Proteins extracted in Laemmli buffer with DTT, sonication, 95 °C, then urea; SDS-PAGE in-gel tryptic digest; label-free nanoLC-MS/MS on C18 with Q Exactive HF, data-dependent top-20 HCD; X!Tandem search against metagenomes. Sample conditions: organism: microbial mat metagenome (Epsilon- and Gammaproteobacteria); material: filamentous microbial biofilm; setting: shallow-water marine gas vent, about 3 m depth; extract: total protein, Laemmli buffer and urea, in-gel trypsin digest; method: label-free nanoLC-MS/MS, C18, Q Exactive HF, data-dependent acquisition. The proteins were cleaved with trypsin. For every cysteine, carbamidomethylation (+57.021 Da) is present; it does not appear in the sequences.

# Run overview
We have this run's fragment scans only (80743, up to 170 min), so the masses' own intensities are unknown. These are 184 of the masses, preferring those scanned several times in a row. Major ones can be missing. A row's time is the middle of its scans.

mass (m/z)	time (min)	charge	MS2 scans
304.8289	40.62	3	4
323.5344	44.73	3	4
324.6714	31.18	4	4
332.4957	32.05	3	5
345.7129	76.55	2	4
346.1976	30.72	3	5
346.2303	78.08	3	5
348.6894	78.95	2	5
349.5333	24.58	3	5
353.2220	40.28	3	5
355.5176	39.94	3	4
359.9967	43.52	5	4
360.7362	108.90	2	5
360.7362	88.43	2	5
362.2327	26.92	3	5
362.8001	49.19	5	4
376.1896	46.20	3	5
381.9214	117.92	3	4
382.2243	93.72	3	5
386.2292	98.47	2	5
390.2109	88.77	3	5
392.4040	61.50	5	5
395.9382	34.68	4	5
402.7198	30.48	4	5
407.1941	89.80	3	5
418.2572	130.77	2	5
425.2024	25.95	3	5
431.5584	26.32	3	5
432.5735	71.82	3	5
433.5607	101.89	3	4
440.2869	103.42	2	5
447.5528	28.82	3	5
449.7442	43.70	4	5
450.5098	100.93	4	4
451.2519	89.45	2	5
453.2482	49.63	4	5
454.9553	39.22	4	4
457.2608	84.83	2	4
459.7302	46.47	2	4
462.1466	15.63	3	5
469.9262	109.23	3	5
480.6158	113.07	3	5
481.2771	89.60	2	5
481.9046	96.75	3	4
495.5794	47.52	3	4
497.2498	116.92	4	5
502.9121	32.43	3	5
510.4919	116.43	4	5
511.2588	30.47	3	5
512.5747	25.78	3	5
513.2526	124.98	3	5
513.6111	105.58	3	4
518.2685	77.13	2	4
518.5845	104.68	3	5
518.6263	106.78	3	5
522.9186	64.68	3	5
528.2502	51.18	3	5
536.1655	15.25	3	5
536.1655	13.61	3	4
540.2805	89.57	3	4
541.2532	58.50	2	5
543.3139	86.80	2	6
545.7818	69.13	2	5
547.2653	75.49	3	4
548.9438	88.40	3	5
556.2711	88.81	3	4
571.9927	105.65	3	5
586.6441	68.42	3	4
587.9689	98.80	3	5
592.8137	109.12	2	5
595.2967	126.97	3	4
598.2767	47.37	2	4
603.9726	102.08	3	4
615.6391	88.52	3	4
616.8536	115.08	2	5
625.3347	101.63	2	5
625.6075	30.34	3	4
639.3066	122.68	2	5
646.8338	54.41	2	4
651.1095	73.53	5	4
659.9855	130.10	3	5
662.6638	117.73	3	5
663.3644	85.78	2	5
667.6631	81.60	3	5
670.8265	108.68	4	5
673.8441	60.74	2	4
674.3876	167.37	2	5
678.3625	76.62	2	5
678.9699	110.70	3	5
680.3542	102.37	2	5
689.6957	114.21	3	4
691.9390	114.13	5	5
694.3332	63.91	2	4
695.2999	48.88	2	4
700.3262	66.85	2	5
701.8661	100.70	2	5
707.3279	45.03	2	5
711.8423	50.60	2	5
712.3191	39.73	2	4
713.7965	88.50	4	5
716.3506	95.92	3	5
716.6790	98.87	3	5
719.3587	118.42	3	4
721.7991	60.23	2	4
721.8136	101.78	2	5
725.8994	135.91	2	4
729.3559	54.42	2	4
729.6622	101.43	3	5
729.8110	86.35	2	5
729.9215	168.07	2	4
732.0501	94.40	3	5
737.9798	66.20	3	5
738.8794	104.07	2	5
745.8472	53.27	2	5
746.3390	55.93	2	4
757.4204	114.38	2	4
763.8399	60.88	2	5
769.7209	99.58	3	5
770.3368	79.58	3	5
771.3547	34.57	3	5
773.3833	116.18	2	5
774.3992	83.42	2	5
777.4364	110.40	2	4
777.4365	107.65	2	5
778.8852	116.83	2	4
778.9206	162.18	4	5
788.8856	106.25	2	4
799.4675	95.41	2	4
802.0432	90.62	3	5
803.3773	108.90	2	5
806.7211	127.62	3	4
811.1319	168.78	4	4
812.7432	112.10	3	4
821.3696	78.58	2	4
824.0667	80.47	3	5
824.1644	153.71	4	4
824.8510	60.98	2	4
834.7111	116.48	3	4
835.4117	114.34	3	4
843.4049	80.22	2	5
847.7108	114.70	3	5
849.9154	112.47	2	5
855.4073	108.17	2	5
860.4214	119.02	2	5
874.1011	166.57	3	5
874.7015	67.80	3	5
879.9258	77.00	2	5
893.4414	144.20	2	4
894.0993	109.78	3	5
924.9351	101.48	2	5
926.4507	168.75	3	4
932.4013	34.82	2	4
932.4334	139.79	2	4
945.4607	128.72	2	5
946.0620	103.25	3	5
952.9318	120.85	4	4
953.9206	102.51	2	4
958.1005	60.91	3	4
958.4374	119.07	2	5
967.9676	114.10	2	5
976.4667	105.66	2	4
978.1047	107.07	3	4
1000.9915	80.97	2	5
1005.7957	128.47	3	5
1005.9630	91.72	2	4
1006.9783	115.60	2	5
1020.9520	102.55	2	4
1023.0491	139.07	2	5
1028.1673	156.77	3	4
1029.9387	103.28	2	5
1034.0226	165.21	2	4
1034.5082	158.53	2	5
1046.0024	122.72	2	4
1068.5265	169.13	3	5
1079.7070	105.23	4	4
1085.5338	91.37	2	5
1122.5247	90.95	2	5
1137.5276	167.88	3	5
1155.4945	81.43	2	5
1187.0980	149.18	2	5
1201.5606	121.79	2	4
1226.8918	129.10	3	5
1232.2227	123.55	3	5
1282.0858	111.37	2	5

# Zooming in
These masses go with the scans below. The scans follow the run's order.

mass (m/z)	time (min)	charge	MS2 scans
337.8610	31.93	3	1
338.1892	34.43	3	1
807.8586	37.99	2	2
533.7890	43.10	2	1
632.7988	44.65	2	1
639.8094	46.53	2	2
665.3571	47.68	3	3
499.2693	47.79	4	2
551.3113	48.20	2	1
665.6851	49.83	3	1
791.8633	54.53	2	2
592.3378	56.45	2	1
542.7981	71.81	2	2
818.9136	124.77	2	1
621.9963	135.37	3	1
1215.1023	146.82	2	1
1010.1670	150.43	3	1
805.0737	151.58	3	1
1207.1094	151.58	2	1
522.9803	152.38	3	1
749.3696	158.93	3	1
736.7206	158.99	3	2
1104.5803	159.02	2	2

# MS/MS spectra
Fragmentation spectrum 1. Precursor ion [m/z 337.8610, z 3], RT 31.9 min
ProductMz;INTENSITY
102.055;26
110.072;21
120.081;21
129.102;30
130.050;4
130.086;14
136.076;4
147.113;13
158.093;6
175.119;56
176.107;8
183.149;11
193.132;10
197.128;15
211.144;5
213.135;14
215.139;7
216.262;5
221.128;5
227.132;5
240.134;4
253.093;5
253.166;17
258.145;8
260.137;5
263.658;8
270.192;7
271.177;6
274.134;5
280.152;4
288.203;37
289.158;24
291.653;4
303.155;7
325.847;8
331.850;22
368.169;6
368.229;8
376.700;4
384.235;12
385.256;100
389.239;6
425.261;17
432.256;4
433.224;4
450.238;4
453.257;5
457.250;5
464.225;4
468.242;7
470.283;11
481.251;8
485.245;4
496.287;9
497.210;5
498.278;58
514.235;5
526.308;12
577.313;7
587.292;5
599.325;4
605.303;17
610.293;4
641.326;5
Rank 1: LRNNEPIR
Confidence in the match: very strong, 99%
Labelled peaks: y3 = 385.256, b4 = 498.278, y1 = 175.119, y2 = 288.203, imm E = 102.055, b2-NH3 = 253.166, b3 = 384.235, a4 = 470.283, PI-CO internal = 183.149, y3++ = 193.132, y4-H2O = 496.287, y3-NH3 = 368.229, b4-NH3 = 481.251, b2 = 270.192, y2-NH3 = 271.177, y1-NH3 = 158.093, PI internal = 211.144, RNNE internal = 514.235, b5-NH3 = 610.293

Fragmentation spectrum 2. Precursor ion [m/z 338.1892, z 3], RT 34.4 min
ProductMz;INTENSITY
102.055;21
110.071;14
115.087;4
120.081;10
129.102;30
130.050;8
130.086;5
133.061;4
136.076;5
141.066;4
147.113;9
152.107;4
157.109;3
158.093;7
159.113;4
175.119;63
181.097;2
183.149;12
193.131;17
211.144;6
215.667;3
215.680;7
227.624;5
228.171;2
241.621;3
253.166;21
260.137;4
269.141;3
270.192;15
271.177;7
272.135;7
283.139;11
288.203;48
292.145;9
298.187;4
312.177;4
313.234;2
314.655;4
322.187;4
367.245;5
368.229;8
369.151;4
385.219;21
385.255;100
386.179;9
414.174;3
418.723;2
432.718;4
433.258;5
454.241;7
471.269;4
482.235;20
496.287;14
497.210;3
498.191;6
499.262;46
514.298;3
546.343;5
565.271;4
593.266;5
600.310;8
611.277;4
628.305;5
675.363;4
Compared with scan 1, this peptide measures about 0.98 Da heavier. The peaks in common include scan 1's b2, y1, y2, y3 and y3++. Shifted by that mass: scan 1's b3 to 385.219, b4 to 499.262.
Rank 1: LRN[Deamidated]NEPIR
Confidence in the match: strong, 85%
Other contenders: LRNN[Deamidated]EPIR - very weak, 10%
Positional isomers that this scan does not fully resolve.
Labelled peaks for the leading candidate: y3 = 385.255, y1 = 175.119, y2 = 288.203, b4 = 499.262, imm E = 102.055, b2-NH3 = 253.166, b3 = 385.219, b4-NH3 = 482.235, y3++ = 193.131, b2 = 270.192, y4-H2O = 496.287, PI-CO internal = 183.149, RN[Deamidated]N internal = 386.179, y3-NH3 = 368.229, a5 = 600.310, y2-NH3 = 271.177, y1-NH3 = 158.093, RN[Deamidated] internal = 272.135, PI internal = 211.144, b5 = 628.305, y3-H2O = 367.245, b5-NH3 = 611.277, a4 = 471.269, b5++ = 314.655, b4-NH3++ = 241.621, y1-H2O = 157.109, y4 = 514.298

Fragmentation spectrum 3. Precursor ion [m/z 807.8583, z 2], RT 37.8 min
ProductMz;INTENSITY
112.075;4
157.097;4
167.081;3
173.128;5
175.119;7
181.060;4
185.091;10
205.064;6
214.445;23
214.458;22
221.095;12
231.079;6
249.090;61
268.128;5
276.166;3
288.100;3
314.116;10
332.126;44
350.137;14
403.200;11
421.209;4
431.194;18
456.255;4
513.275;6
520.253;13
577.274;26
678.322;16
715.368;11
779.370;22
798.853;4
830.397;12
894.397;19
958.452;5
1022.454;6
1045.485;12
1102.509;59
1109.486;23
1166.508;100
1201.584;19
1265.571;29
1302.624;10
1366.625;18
Rank 1: M[Oxidation]TTVGSQDTTGPM[Oxidation]TR
Confidence in the match: very strong, 99%
Labelled peaks: y11 = 1166.508, b2 = 249.090, y11-CH4SO = 1102.509, b3-H2O = 332.126, y12 = 1265.571, y5 = 577.274, y10 = 1109.486, y7 = 779.370, y12-CH4SO = 1201.584, y8 = 894.397, b4-H2O = 431.194, y13 = 1366.625, y6 = 678.322, b3 = 350.137, y4 = 520.253, y8-CH4SO = 830.397, y10-CH4SO = 1045.485, a2 = 221.095, y7-CH4SO = 715.368, b2-CH4SO = 185.091, y13-CH4SO = 1302.624, y1 = 175.119, y9 = 1022.454, y5-CH4SO = 513.275, b2-H2O = 231.079, y9-CH4SO = 958.452, p-H2O++ = 798.853, VG internal = 157.097, y4-CH4SO = 456.255, y2 = 276.166

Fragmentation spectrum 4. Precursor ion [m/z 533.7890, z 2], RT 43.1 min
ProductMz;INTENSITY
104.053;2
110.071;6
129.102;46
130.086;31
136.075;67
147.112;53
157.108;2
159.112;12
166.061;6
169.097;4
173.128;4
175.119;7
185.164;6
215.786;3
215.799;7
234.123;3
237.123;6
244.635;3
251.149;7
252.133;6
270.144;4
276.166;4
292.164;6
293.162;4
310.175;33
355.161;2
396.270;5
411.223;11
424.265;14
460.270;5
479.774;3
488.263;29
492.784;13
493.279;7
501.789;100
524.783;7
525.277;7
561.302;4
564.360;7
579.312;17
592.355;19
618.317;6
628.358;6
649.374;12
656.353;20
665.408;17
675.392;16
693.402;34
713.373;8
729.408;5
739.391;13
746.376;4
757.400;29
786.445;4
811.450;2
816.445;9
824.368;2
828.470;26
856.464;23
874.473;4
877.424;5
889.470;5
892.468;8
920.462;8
Rank 1: RM[Oxidation]AIPATYK
Confidence in the match: very strong, 99%
Labelled peaks: p-CH4SO++ = 501.789, imm Y = 136.075, y1 = 147.112, y1-H2O = 129.102, b7-CH4SO = 693.402, y2 = 310.175, y1-NH3 = 130.086, b7 = 757.400, b4 = 488.263, b8-CH4SO = 856.464, b6 = 656.353, b6-CH4SO = 592.355, y5 = 579.312, b4-CH4SO = 424.265, b7-H2O = 739.391, y3 = 411.223, a8 = 892.468, b8 = 920.462, p-H2O++ = 524.783, p-NH3++ = 525.277, PAT-H2O internal = 252.133, a6 = 628.358, y2-H2O = 292.164, a4 = 460.270, a7 = 729.408, PAT internal = 270.144, b5++ = 293.162, PA internal = 169.097, y5-H2O = 561.302, b4++ = 244.635, imm M = 104.053

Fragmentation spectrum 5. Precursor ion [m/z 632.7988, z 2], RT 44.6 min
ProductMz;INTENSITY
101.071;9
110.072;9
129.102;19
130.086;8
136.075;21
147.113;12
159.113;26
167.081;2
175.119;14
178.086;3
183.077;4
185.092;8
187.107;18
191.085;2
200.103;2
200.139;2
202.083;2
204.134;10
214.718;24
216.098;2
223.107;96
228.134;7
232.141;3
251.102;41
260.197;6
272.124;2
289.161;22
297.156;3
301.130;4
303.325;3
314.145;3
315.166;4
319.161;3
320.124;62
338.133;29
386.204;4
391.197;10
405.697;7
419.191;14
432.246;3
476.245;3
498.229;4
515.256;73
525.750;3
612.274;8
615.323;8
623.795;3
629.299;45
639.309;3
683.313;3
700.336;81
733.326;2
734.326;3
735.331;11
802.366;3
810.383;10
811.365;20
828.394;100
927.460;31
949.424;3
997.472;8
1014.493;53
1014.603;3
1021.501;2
Rank 1: SYSVQANPEGGR
Confidence in the match: very strong, 99%
Labelled peaks: y8 = 828.394, a2 = 223.107, y7 = 700.336, y5 = 515.256, b3-H2O = 320.124, y10 = 1014.493, y6 = 629.299, b2 = 251.102, y9 = 927.460, b3 = 338.133, SV-CO internal = 159.113, y3 = 289.161, imm Y = 136.075, y8-NH3 = 811.365, SV internal = 187.107, y1 = 175.119, b4-H2O = 419.191, y8-H2O = 810.383, imm Q = 101.071, y6-NH3 = 612.274, y10-NH3 = 997.472, y8-H2O++ = 405.697, VQ internal = 228.134, SVQ internal = 315.166, y5-NH3 = 498.229, SVQA internal = 386.204, SVQ-H2O internal = 297.156, y2 = 232.141, p-H2O++ = 623.795, y7-NH3 = 683.313, QAN internal = 314.145, QA internal = 200.103, VQ-CO internal = 200.139

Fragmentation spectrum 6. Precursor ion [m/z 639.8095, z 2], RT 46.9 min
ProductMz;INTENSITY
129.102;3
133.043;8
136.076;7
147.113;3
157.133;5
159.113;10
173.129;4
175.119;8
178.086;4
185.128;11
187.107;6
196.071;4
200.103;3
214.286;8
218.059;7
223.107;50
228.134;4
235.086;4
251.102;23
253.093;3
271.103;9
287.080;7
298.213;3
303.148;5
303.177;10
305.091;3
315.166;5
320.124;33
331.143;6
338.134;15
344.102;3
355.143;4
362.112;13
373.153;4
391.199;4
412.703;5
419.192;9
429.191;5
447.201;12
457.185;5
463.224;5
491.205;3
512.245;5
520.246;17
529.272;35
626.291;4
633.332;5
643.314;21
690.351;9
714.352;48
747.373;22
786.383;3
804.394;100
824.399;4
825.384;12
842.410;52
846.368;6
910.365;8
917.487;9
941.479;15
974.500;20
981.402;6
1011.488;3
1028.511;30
Against scan 5, the neutral mass is about 14.02 Da heavier. The peaks in common include scan 5's b2, b3 and y1. Shifted by that mass: that scan's y5 to 529.272, y6 to 643.314, y7 to 714.352, y8 to 842.410, y9 to 941.479.
Rank 1: SYSVQANPE[Methyl]GGR
Confidence in the match: moderate, 70%
Other contenders: SYSVQANPEGGR[Methyl] - very weak, 10%
Positional isomers that this scan does not fully resolve.
Labelled peaks for the leading candidate: y8 = 842.410, a2 = 223.107, y7 = 714.352, y5 = 529.272, b3-H2O = 320.124, y10 = 1028.511, b2 = 251.102, y6 = 643.314, y9 = 941.479, b3 = 338.134, y8-NH3 = 825.384, SV-CO internal = 159.113, b4-H2O = 419.192, y1 = 175.119, imm Y = 136.076, SV internal = 187.107, SVQ internal = 315.166, y8-H2O++ = 412.703, y5-NH3 = 512.245, y8-H2O = 824.399, VQ internal = 228.134, y6-NH3 = 626.291, y10-NH3 = 1011.488, QA internal = 200.103

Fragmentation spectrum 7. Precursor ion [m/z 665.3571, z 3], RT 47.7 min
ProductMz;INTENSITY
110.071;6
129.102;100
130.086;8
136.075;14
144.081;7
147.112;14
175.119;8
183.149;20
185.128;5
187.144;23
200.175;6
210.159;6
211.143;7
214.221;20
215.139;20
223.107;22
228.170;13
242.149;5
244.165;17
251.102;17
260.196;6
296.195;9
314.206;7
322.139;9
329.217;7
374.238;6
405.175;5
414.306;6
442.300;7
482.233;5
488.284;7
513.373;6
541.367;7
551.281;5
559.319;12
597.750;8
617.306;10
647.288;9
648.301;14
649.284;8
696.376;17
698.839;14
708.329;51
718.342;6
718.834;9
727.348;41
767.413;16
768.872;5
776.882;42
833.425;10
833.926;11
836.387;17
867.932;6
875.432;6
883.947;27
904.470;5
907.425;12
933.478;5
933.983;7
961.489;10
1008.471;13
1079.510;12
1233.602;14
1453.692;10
Rank 1: KVTIVGYGSQGHAHANNLK
Confidence in the match: very strong, 99%
Labelled peaks: y1-H2O = 129.102, y15++ = 776.882, y14++ = 727.348, y17++ = 883.947, TI-CO internal = 187.144, TI internal = 215.139, y6 = 696.376, y7 = 767.413, y13++ = 698.839, y1 = 147.112, imm Y = 136.075, y12 = 1233.602, b2 = 228.170, y5 = 559.319, y16++ iso1 = 833.926, y14 = 1453.692, y12++ = 617.306, y16++ = 833.425, y9 = 961.489, VTI-H2O internal = 296.195, y14-NH3++ = 718.834, y1-NH3 = 130.086, y4 = 488.284, VTI internal = 314.206, b5 = 541.367, y18++ iso1 = 933.983, b2-NH3 = 211.143, b3 = 329.217, b4 = 442.300, a5 = 513.373, b2-H2O = 210.159, y17-NH3++ = 875.432, a4 = 414.306, imm H = 110.071, b17++ = 867.932, y2 = 260.196, y14-H2O++ = 718.342, y3 = 374.238, a2 = 200.175, y8 = 904.470, y18++ = 933.478

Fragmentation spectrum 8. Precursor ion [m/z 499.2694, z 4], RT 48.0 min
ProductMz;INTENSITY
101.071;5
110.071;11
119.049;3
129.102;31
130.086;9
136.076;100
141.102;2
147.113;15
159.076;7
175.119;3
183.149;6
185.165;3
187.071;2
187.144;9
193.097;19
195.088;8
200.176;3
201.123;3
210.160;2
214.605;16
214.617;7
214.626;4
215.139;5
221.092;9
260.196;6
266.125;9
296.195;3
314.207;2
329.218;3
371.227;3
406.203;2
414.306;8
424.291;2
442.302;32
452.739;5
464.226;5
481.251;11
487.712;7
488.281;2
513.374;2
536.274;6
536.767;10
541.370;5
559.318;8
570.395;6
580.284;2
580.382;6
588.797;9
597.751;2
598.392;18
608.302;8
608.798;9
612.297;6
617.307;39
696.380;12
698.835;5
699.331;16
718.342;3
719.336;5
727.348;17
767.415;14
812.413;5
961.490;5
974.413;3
Same neutral mass as scan 7, in a different charge state and at about the same time. Recurring here: that scan's y4, y5, y6, y7, y9, y12++, y13++ and y14++.
Rank 1: KVTIVGYGSQGHAHANNLK
Confidence in the match: very strong, 99%
Labelled peaks: imm Y = 136.076, y12++ = 617.307, b4 = 442.302, y1-H2O = 129.102, GY-CO internal = 193.097, b6 = 598.392, y14++ = 727.348, y1 = 147.113, y7 = 767.415, y6 = 696.380, y9++ = 481.251, imm H = 110.071, y10-NH3++ = 536.767, GY internal = 221.092, y11++ = 588.797, GHA internal = 266.125, y12-NH3++ = 608.798, y1-NH3 = 130.086, TI-CO internal = 187.144, a4 = 414.306, GH internal = 195.088, y5 = 559.318, y12-H2O++ = 608.302, a6 = 570.395, b6-H2O = 580.382, y2 = 260.196, y13++ = 698.835, y8++ = 452.739, imm Q = 101.071, b5 = 541.370, y9 = 961.490, TI internal = 215.139, y14-H2O++ = 718.342, TIVG internal = 371.227, a2 = 200.176, VT internal = 201.123, b3 = 329.218, VTI-H2O internal = 296.195, b4-H2O = 424.291, y4 = 488.281, a5 = 513.374, VTI internal = 314.207, y11-NH3++ = 580.284, b2-H2O = 210.160

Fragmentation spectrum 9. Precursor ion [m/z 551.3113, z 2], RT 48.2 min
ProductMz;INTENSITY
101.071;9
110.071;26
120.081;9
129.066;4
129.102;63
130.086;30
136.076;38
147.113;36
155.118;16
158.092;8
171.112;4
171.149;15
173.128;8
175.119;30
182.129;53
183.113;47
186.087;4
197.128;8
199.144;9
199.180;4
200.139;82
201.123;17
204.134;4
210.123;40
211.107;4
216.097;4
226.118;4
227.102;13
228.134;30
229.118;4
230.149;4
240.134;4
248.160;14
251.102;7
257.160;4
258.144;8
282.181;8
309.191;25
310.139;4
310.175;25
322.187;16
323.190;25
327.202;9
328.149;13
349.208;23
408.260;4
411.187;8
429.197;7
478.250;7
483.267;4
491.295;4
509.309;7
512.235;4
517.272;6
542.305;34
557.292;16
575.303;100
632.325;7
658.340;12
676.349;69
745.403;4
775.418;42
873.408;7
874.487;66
Rank 1: QVVVTPETTK
Confidence in the match: very strong, 99%
Labelled peaks: y5 = 575.303, a2 = 200.139, y6 = 676.349, y8 = 874.487, y1-H2O = 129.102, VT-H2O internal = 183.113, y7 = 775.418, b2-H2O = 210.123, y1 = 147.113, p-H2O++ = 542.305, y1-NH3 = 130.086, b2 = 228.134, b3-NH3 = 310.175, b3-H2O = 309.191, y3 = 349.208, VT internal = 201.123, y5-H2O = 557.292, VV-CO internal = 171.149, y2 = 248.160, PE internal = 227.102, TPE internal = 328.149, y6-H2O = 658.340, VV internal = 199.144, a1 = 101.071, b3 = 327.202, VT-CO internal = 173.128, y4 = 478.250, TPET internal = 429.197, b5-H2O = 509.309, b4-H2O = 408.260, y2-H2O = 230.149, b2-NH3 = 211.107, TPE-H2O internal = 310.139

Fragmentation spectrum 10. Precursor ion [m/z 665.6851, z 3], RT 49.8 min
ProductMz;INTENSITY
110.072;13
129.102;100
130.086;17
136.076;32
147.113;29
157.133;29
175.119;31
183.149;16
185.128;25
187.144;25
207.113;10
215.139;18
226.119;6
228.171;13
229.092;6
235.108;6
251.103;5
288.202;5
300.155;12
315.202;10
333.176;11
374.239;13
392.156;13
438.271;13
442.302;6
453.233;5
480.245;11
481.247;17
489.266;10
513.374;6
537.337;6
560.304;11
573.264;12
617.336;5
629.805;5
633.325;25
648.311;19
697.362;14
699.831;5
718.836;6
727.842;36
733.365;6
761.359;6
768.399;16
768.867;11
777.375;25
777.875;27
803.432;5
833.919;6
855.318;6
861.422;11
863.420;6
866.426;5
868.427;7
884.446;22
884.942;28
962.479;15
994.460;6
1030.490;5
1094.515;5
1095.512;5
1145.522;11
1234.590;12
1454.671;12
Relative to scan 7, the neutral mass is about 0.98 Da heavier. Recurring here: scan 7's b2, b4, y1 and y3. Shifted by that mass, divided by the ion's charge: that scan's b17++ to 868.427, y4 to 489.266, y5 to 560.304, y6 to 697.362, y7 to 768.399.
Rank 1: KVTIVGYGSQGHAHAN[Deamidated]NLK
Confidence in the match: strong, 95%
Labelled peaks: y1-H2O = 129.102, y14++ = 727.842, imm Y = 136.076, y1 = 147.113, y17++ iso1 = 884.942, y15++ iso1 = 777.875, y15++ = 777.375, y17++ = 884.446, y1-NH3 = 130.086, y7 = 768.399, y9 = 962.479, y6 = 697.362, imm H = 110.072, b2 = 228.171, y3 = 374.239, y12 = 1234.590, y14 = 1454.671, y15-NH3++ = 768.867, y5 = 560.304, y4 = 489.266, b17++ = 868.427, y16++ = 833.919, y14-H2O++ = 718.836, b4 = 442.302, y8++ = 453.233

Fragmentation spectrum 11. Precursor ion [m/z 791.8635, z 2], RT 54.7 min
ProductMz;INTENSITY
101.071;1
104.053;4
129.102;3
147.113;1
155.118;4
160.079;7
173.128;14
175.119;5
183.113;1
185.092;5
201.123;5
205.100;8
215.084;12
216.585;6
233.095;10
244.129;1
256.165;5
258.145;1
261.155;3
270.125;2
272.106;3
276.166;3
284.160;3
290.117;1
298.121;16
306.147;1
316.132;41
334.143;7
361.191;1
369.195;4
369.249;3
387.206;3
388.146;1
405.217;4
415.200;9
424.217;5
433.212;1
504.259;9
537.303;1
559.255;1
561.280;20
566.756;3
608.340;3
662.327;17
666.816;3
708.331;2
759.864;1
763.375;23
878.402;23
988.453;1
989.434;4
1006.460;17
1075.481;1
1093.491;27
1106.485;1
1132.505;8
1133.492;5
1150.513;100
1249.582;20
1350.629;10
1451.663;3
Rank 1: MTTVGSQDTTGPMTR
Confidence in the match: very strong, 99%
Labelled peaks: y11 = 1150.513, b3-H2O = 316.132, y10 = 1093.491, y7 = 763.375, y8 = 878.402, y5 = 561.280, y12 = 1249.582, y6 = 662.327, y9 = 1006.460, TV-CO internal = 173.128, b2-H2O = 215.084, b2 = 233.095, y13 = 1350.629, b4-H2O = 415.200, y4 = 504.259, a2 = 205.100, y11-H2O = 1132.505, b3 = 334.143, y11-NH3 = 1133.492, y1 = 175.119, TV internal = 201.123, imm M = 104.053, a4 = 405.217, y9-NH3 = 989.434, y13-H2O++ = 666.816, y11-H2O++ = 566.756, y2 = 276.166, y10-H2O = 1075.481, VGS internal = 244.129, y9-H2O = 988.453, TVG internal = 258.145, imm Q = 101.071, GSQD internal = 388.146, TV-H2O internal = 183.113, a3 = 306.147, b6-H2O = 559.255, b4 = 433.212

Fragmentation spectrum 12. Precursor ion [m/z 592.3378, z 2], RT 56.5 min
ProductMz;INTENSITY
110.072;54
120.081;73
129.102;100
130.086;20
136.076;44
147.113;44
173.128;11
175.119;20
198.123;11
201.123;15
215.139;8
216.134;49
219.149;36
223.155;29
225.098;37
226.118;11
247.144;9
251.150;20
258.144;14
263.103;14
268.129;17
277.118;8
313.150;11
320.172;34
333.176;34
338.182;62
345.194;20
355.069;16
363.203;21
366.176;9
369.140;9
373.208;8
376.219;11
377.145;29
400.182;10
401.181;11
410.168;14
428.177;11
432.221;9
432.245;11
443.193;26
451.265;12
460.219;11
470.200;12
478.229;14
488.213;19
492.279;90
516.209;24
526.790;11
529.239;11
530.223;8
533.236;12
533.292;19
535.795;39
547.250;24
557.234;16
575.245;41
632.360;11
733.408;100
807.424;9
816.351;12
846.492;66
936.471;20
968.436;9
Rank 1: unknown

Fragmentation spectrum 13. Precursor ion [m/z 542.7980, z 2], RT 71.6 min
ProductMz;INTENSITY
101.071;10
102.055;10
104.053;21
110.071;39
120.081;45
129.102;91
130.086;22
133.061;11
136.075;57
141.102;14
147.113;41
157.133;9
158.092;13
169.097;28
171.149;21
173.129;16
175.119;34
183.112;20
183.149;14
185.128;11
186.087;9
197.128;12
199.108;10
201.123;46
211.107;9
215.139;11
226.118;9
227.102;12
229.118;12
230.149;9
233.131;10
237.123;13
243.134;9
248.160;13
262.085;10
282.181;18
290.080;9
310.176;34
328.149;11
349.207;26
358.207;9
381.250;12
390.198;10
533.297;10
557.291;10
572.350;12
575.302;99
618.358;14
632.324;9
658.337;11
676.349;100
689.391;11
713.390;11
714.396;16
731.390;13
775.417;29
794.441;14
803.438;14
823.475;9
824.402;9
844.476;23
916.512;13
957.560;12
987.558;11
Against scan 9, the neutral mass is about 17.03 Da lighter. Shared peaks include scan 9's y1, y2, y3, y5, y6 and y7. Moved by the same mass: scan 9's b2 to 211.107, b3 to 310.176.
Rank 1: [Gln->pyro-Glu]-QVVVTPETTK
Confidence in the match: very strong, 99%
Labelled peaks: y6 = 676.349, y5 = 575.302, y1-H2O = 129.102, y1 = 147.113, b3 = 310.176, y7 = 775.417, y3 = 349.207, y1-NH3 = 130.086, a2 = 183.112, a3 = 282.181, y2 = 248.160, y6-H2O = 658.337, TPE internal = 328.149, y5-H2O = 557.291, imm Q = 101.071, imm E = 102.055, b2 = 211.107, y2-H2O = 230.149

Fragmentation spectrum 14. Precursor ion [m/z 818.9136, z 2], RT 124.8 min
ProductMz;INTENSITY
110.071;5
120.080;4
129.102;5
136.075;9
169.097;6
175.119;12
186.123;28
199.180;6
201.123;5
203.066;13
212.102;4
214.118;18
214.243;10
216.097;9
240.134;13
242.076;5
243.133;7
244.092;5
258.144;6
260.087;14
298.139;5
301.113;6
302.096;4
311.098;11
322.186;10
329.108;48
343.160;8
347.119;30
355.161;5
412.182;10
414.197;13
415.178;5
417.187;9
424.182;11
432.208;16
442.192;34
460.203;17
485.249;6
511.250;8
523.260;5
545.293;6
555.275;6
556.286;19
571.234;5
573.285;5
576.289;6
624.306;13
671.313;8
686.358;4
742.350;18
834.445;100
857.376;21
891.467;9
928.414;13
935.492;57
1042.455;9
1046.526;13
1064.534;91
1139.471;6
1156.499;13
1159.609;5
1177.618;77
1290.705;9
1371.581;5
Rank 1: SDGSIIETPITSNFR
Confidence in the match: very strong, 99%
Labelled peaks: y7 = 834.445, y9 = 1064.534, y10 = 1177.618, y8 = 935.492, b4-H2O = 329.108, b5-H2O = 442.192, b4 = 347.119, b5 = 460.203, a5 = 432.208, b3 = 260.087, y9-H2O = 1046.526, GSI-H2O internal = 240.134, b2 = 203.066, y5 = 624.306, y1 = 175.119, y2 = 322.186, y11 = 1290.705, IE internal = 243.133, b6-H2O = 555.275, GSI internal = 258.144, a6 = 545.293, y4 = 523.260, y10-H2O = 1159.609, b6 = 573.285, b3-H2O = 242.076, SI internal = 201.123, imm F = 120.080

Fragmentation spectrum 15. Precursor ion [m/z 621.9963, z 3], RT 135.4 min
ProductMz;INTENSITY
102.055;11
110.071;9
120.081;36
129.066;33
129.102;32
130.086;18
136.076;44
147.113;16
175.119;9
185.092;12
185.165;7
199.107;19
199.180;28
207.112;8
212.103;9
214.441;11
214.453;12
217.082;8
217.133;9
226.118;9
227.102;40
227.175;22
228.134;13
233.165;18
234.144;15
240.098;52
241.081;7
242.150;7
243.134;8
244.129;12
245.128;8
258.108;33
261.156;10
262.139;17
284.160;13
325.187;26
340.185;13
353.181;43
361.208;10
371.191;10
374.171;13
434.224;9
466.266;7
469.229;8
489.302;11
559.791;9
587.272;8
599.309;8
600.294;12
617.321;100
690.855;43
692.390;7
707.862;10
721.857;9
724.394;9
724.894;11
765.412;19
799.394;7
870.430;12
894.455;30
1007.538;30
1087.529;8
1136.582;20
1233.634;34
Rank 1: EQIIFPEIEFEKVDK
Confidence in the match: very strong, 99%
Labelled peaks: y10++ = 617.321, b2-H2O = 240.098, b3-H2O = 353.181, y11++ = 690.855, PE internal = 227.102, imm F = 120.081, y10 = 1233.634, b2 = 258.108, y1-H2O = 129.102, y8 = 1007.538, y7 = 894.455, II-CO internal = 199.180, II internal = 227.175, y9 = 1136.582, PE-CO internal = 199.107, y6 = 765.412, y1-NH3 = 130.086, y2 = 262.139, y1 = 147.113, FPE internal = 374.171, PEI internal = 340.185, y2-H2O = 244.129, a1 = 102.055, y4 = 489.302, b3 = 371.191, y3 = 361.208, FP-CO internal = 217.133, y9-H2O++ = 559.791, PEIE internal = 469.229, EI internal = 243.134, FP internal = 245.128, b4-H2O = 466.266, b2-NH3 = 241.081, QI internal = 242.150

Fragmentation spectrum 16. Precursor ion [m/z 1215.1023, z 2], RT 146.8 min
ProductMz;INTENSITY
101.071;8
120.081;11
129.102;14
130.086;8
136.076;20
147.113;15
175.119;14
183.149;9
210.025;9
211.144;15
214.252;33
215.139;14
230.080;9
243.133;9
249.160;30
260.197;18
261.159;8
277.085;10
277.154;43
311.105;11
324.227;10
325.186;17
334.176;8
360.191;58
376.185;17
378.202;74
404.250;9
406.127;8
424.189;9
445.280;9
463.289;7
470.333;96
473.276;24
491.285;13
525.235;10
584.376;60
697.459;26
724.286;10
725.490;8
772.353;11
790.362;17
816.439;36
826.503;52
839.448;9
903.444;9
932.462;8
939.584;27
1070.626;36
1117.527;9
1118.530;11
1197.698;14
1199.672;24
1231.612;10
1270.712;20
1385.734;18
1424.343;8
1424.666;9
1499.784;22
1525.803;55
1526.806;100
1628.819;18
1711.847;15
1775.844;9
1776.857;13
Rank 1: LYTLYM[Oxidation]ENDAEMIEINPLIK
Confidence in the match: very strong, 99%
Labelled peaks: y4 = 470.333, b3 = 378.202, y5 = 584.376, b3-H2O = 360.191, y7 = 826.503, b2 = 277.154, y9 = 1070.626, a2 = 249.160, y8 = 939.584, y6 = 697.459, y10 = 1199.672, b4-H2O = 473.276, y13 = 1499.784, y11 = 1270.712, imm Y = 136.076, y14 = 1628.819, y2 = 260.197, y12 = 1385.734, INP internal = 325.186, y1 = 147.113, y15-CH4SO = 1711.847, PL internal = 211.144, y1-H2O = 129.102, TL internal = 215.139, y15 iso1 = 1776.857, b4 = 491.285, YM[Oxidation] internal = 311.105, M[Oxidation]E internal = 277.085, TLYM[Oxidation] internal = 525.235, PLI internal = 324.227, LYM[Oxidation] internal = 424.189, y15 = 1775.844, PL-CO internal = 183.149, IE internal = 243.133, y1-NH3 = 130.086, a4 = 463.289

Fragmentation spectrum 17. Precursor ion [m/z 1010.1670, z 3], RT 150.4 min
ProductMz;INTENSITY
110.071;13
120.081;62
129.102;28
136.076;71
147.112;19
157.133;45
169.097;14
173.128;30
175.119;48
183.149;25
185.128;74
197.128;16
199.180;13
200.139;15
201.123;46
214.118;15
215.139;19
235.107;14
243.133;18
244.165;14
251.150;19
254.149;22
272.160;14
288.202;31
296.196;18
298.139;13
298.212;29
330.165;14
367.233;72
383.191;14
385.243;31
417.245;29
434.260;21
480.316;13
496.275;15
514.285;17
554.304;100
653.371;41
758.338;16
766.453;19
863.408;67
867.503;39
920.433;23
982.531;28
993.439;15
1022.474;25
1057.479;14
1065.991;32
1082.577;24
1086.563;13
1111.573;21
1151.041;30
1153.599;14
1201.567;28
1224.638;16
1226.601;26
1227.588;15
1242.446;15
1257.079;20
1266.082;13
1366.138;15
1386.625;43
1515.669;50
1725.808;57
Rank 1: unidentified

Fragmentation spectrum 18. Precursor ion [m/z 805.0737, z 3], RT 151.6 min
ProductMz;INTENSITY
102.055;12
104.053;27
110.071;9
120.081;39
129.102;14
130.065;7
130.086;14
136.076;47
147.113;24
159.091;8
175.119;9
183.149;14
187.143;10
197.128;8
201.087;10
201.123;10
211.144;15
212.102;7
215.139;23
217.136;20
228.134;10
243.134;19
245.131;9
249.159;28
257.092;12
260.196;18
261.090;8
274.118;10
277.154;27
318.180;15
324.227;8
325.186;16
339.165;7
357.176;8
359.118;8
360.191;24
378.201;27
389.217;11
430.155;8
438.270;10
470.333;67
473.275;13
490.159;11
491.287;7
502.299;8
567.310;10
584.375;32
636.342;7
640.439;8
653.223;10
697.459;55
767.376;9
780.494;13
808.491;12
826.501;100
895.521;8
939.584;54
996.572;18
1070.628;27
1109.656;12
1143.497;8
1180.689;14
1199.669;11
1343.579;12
Against scan 16, the neutral mass is about 15.99 Da lighter. The peaks in common include that scan's y2, y4, y5, y6, y7, y8, y9 and y10.
Rank 1: LYTLYMENDAEMIEINPLIK
Confidence in the match: very strong, 99%
Labelled peaks: y7 = 826.501, y4 = 470.333, y6 = 697.459, y8 = 939.584, imm Y = 136.076, y5 = 584.375, a2 = 249.159, b2 = 277.154, imm M = 104.053, b3 = 378.201, y9 = 1070.628, b3-H2O = 360.191, y1 = 147.113, TL internal = 215.139, MI-CO internal = 217.136, IE internal = 243.134, y2 = 260.196, INP internal = 325.186, PL internal = 211.144, y1-H2O = 129.102, y1-NH3 = 130.086, PL-CO internal = 183.149, b4-H2O = 473.275, b11 = 1343.579, imm E = 102.055, y7-H2O = 808.491, MEND internal = 490.159, y10 = 1199.669, INPL internal = 438.270, AE internal = 201.087, y3++ = 187.143, IN internal = 228.134, b6-H2O = 767.376, MI internal = 245.131, b9 = 1143.497, TL-H2O internal = 197.128, PLI internal = 324.227, ME internal = 261.090, EIN internal = 357.176, ENDA internal = 430.155, END internal = 359.118, b4 = 491.287, EIN-H2O internal = 339.165, NP internal = 212.102, b5-H2O = 636.342

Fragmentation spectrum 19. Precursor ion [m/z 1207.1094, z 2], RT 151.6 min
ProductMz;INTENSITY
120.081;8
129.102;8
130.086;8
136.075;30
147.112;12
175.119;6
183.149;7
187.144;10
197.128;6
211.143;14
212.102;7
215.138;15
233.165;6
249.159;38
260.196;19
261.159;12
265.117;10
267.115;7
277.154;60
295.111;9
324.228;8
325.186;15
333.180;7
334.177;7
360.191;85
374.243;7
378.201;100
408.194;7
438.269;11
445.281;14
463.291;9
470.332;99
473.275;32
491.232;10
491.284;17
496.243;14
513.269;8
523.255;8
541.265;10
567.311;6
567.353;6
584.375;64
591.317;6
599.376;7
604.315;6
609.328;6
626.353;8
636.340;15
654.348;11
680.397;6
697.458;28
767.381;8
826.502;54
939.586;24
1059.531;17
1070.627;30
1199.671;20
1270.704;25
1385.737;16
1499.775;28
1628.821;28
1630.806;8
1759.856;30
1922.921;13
The same neutral mass as scan 18, in a different charge state and at about the same time. Shared peaks include scan 18's y2, y4, y5, y6, y7, y8, y9 and y10.
Rank 1: LYTLYMENDAEMIEINPLIK
Confidence in the match: very strong, 99%
Labelled peaks: b3 = 378.201, y4 = 470.332, b3-H2O = 360.191, y5 = 584.375, b2 = 277.154, y7 = 826.502, a2 = 249.159, b4-H2O = 473.275, y9 = 1070.627, y15 = 1759.856, imm Y = 136.075, y14 = 1628.821, y6 = 697.458, y13 = 1499.775, y11 = 1270.704, y8 = 939.586, y10 = 1199.671, y2 = 260.196, b4 = 491.284, y12 = 1385.737, TL internal = 215.138, b5-H2O = 636.340, INP internal = 325.186, PL internal = 211.143, y16 = 1922.921, y1 = 147.112, b5 = 654.348, INPL internal = 438.269, YT internal = 265.117, YTLY internal = 541.265, TL-CO internal = 187.144, a4 = 463.291, YM internal = 295.111, a5 = 626.353, PLI internal = 324.228, y1-H2O = 129.102, b6-H2O = 767.381, y1-NH3 = 130.086, YM-CO internal = 267.115, NP internal = 212.102, PL-CO internal = 183.149, LYM internal = 408.194, TL-H2O internal = 197.128, y5-NH3 = 567.353

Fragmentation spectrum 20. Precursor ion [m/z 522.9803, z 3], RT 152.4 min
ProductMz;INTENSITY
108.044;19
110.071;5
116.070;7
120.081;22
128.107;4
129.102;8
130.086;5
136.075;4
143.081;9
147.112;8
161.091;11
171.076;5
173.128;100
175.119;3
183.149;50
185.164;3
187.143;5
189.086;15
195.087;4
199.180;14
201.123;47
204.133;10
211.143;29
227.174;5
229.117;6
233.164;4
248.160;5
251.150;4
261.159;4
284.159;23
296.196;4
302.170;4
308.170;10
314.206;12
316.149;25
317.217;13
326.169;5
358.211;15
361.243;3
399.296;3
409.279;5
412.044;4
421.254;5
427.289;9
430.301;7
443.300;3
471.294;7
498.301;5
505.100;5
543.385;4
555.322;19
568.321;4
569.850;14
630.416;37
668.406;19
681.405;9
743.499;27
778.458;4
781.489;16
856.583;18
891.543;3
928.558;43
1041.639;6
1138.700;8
Rank 1: SLDIPIFIIGHITK
Confidence in the match: very strong, 99%
Labelled peaks: a2 = 173.128, IP-CO internal = 183.149, b2 = 201.123, y8 = 928.558, IP internal = 211.143, b3 = 316.149, imm F = 120.081, y6 = 668.406, y5 = 555.322, y7 = 781.489, PIF internal = 358.211, II-CO internal = 199.180, y10++ = 569.850, IGH internal = 308.170, y1-H2O = 129.102, y10 = 1138.700, y1 = 147.112, y2-NH3++ = 116.070, IPIF internal = 471.294, y9 = 1041.639, LD internal = 229.117, y1-NH3 = 130.086, y2 = 248.160, II internal = 227.174, DIP internal = 326.169, imm H = 110.071, IIGH internal = 421.254, y4 = 498.301, IF-CO internal = 233.164, GH internal = 195.087, HI internal = 251.150, IF internal = 261.159, y3 = 361.243

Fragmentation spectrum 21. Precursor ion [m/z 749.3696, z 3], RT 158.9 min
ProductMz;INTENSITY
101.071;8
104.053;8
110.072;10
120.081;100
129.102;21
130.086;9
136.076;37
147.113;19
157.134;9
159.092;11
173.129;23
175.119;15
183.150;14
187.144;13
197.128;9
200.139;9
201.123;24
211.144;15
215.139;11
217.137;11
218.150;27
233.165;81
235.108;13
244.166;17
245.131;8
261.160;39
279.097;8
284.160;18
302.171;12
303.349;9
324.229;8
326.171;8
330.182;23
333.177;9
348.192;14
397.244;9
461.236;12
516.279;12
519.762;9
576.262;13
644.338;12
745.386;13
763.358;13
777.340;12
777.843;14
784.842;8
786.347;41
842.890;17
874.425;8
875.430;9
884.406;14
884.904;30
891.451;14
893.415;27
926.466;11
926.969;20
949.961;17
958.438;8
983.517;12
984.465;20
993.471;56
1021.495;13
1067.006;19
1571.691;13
Rank 1: IFSITLPLDLYEQVDQDAK, carrying a calcium ion in place of two protons (+37.947 Da) at an undetermined site
Confidence in the match: strong, 90%
Labelled peaks: imm F = 120.081, a2 = 233.165, y17++ = 993.471, y13++ = 786.347, b2 = 261.160, imm Y = 136.076, y15-NH3++ = 884.904, y2 = 218.150, y15++ = 893.415, y2-NH3 = 201.123, b3-H2O = 330.182, y1-H2O = 129.102, y17-H2O++ = 984.465, y1 = 147.113, y18++ = 1067.006, SIT-H2O internal = 284.160, y16++ = 949.961, y14++ = 842.890, LP internal = 211.144, LP-CO internal = 183.150, b3 = 348.192, y13-NH3++ = 777.843, y15-H2O++ = 884.406, IT-CO internal = 187.144, y13 = 1571.691, y5 = 576.262, FS internal = 235.108, y13-H2O++ = 777.340, SIT internal = 302.171, y4 = 461.236, IT internal = 215.139, y2-H2O = 200.139, y1-NH3 = 130.086, IT-H2O internal = 197.128, y3 = 333.177, PLD internal = 326.171, LPL internal = 324.229, imm Q = 101.071

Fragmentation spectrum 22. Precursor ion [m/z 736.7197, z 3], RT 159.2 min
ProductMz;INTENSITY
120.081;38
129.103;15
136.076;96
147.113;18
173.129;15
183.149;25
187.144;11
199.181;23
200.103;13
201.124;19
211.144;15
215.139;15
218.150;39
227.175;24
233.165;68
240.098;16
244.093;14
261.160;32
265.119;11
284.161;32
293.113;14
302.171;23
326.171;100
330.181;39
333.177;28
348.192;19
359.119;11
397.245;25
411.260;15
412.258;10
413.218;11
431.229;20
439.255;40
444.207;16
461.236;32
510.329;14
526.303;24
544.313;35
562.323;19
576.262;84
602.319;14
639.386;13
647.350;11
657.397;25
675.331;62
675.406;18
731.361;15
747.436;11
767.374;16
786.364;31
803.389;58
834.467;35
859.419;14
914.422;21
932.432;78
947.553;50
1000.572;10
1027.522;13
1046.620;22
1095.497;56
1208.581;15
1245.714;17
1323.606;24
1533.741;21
Relative to scan 21, the neutral mass is about 37.95 Da lighter. The peaks in common include that scan's b2, b3, y1, y2, y3, y4 and y5. Moved by the same mass, divided by the ion's charge: scan 21's y13 to 1533.741, y13++ to 767.374.
Rank 1: IFSITLPLDLYEQVDQDAK
Confidence in the match: very strong, 99%
Labelled peaks: PLD internal = 326.171, imm Y = 136.076, y5 = 576.262, y8 = 932.432, a2 = 233.165, y6 = 675.331, y7 = 803.389, y9 = 1095.497, LPLD internal = 439.255, y2 = 218.150, b3-H2O = 330.181, imm F = 120.081, b5-H2O = 544.313, b2 = 261.160, SIT-H2O internal = 284.161, y4 = 461.236, y7-NH3 = 786.364, y3 = 333.177, b6-H2O = 657.397, LP-CO internal = 183.149, y11 = 1323.606, SIT internal = 302.171, y13 = 1533.741, y8-H2O = 914.422, b3 = 348.192, b5 = 562.323, y2-NH3 = 201.124, y1 = 147.113, b6 = 675.406, y13++ = 767.374, y4-NH3 = 444.207, IT internal = 215.139, PLDLYE internal = 731.361, y1-H2O = 129.103, y10 = 1208.581, LP internal = 211.144, PLDLY internal = 602.319, DQ internal = 244.093, YE internal = 293.113, YE-CO internal = 265.119, DQD internal = 359.119, IT-CO internal = 187.144, b9 = 1000.572
Probably mixed in: LIAQVISSITASLR, 2+, precursor 736.45. Ions: b2 = 227.175, y7 = 747.436, y8 = 834.467, y9 = 947.553, y10 = 1046.620, y12 = 1245.714

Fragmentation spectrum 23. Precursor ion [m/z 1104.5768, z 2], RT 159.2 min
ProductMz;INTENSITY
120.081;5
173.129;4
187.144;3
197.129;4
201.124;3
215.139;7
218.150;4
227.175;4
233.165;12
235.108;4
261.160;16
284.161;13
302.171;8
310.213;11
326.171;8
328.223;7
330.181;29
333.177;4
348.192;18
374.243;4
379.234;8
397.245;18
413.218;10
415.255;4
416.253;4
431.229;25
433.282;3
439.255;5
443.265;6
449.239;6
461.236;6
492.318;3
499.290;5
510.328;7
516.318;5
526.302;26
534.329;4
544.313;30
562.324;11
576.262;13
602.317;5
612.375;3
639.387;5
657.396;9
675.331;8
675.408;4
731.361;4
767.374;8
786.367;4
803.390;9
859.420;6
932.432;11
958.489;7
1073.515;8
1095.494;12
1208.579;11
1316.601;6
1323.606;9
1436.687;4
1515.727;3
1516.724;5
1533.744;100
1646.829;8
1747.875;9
Same neutral mass as scan 22, at another charge and at about the same time. Shared peaks include that scan's y6, y7, y8, y9, y10, y11, y13 and y13++.
Rank 1: IFSITLPLDLYEQVDQDAK
Confidence in the match: very strong, 99%
Labelled peaks: y13 = 1533.744, b5-H2O = 544.313, b3-H2O = 330.181, b3 = 348.192, b2 = 261.160, SIT-H2O internal = 284.161, y5 = 576.262, a2 = 233.165, y9 = 1095.494, ITL-H2O internal = 310.213, y10 = 1208.579, y8 = 932.432, b5 = 562.324, y15 = 1747.875, y11 = 1323.606, y7 = 803.390, b6-H2O = 657.396, y14 = 1646.829, y13++ = 767.374, y6 = 675.331, SIT internal = 302.171, PLD internal = 326.171, IT internal = 215.139, ITL internal = 328.223, FSIT internal = 449.239, y4 = 461.236, b4-H2O = 443.265, y13-NH3 = 1516.724, imm F = 120.081, LPLD internal = 439.255, PLDLY internal = 602.317, a5 = 534.329, FS internal = 235.108, PLDLYE internal = 731.361, IT-H2O internal = 197.129, y2 = 218.150, SITL internal = 415.255, y3 = 333.177, y12 = 1436.687, b6 = 675.408, y7-NH3 = 786.367, y13-H2O = 1515.727, y2-NH3 = 201.124, IT-CO internal = 187.144

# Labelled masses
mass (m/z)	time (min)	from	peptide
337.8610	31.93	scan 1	LRNNEPIR
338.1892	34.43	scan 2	LRN[Deamidated]NEPIR (site uncertain)
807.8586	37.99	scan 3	M[Oxidation]TTVGSQDTTGPM[Oxidation]TR
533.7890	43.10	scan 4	RM[Oxidation]AIPATYK
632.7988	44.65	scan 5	SYSVQANPEGGR
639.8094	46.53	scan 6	SYSVQANPE[Methyl]GGR (uncertain)
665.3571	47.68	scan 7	KVTIVGYGSQGHAHANNLK
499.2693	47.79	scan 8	KVTIVGYGSQGHAHANNLK
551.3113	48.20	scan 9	QVVVTPETTK
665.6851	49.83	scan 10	KVTIVGYGSQGHAHAN[Deamidated]NLK
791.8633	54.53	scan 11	MTTVGSQDTTGPMTR
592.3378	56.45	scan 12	unknown
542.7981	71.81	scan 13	[Gln->pyro-Glu]-QVVVTPETTK
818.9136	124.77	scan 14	SDGSIIETPITSNFR
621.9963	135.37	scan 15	EQIIFPEIEFEKVDK
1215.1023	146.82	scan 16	LYTLYM[Oxidation]ENDAEMIEINPLIK
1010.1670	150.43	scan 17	unknown
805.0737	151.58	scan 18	LYTLYMENDAEMIEINPLIK
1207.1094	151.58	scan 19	LYTLYMENDAEMIEINPLIK
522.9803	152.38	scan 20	SLDIPIFIIGHITK
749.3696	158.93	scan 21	IFSITLPLDLYEQVDQDAK plus a calcium ion in place of two protons (+37.947 Da), site not determined
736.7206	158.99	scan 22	IFSITLPLDLYEQVDQDAK
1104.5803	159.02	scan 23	IFSITLPLDLYEQVDQDAK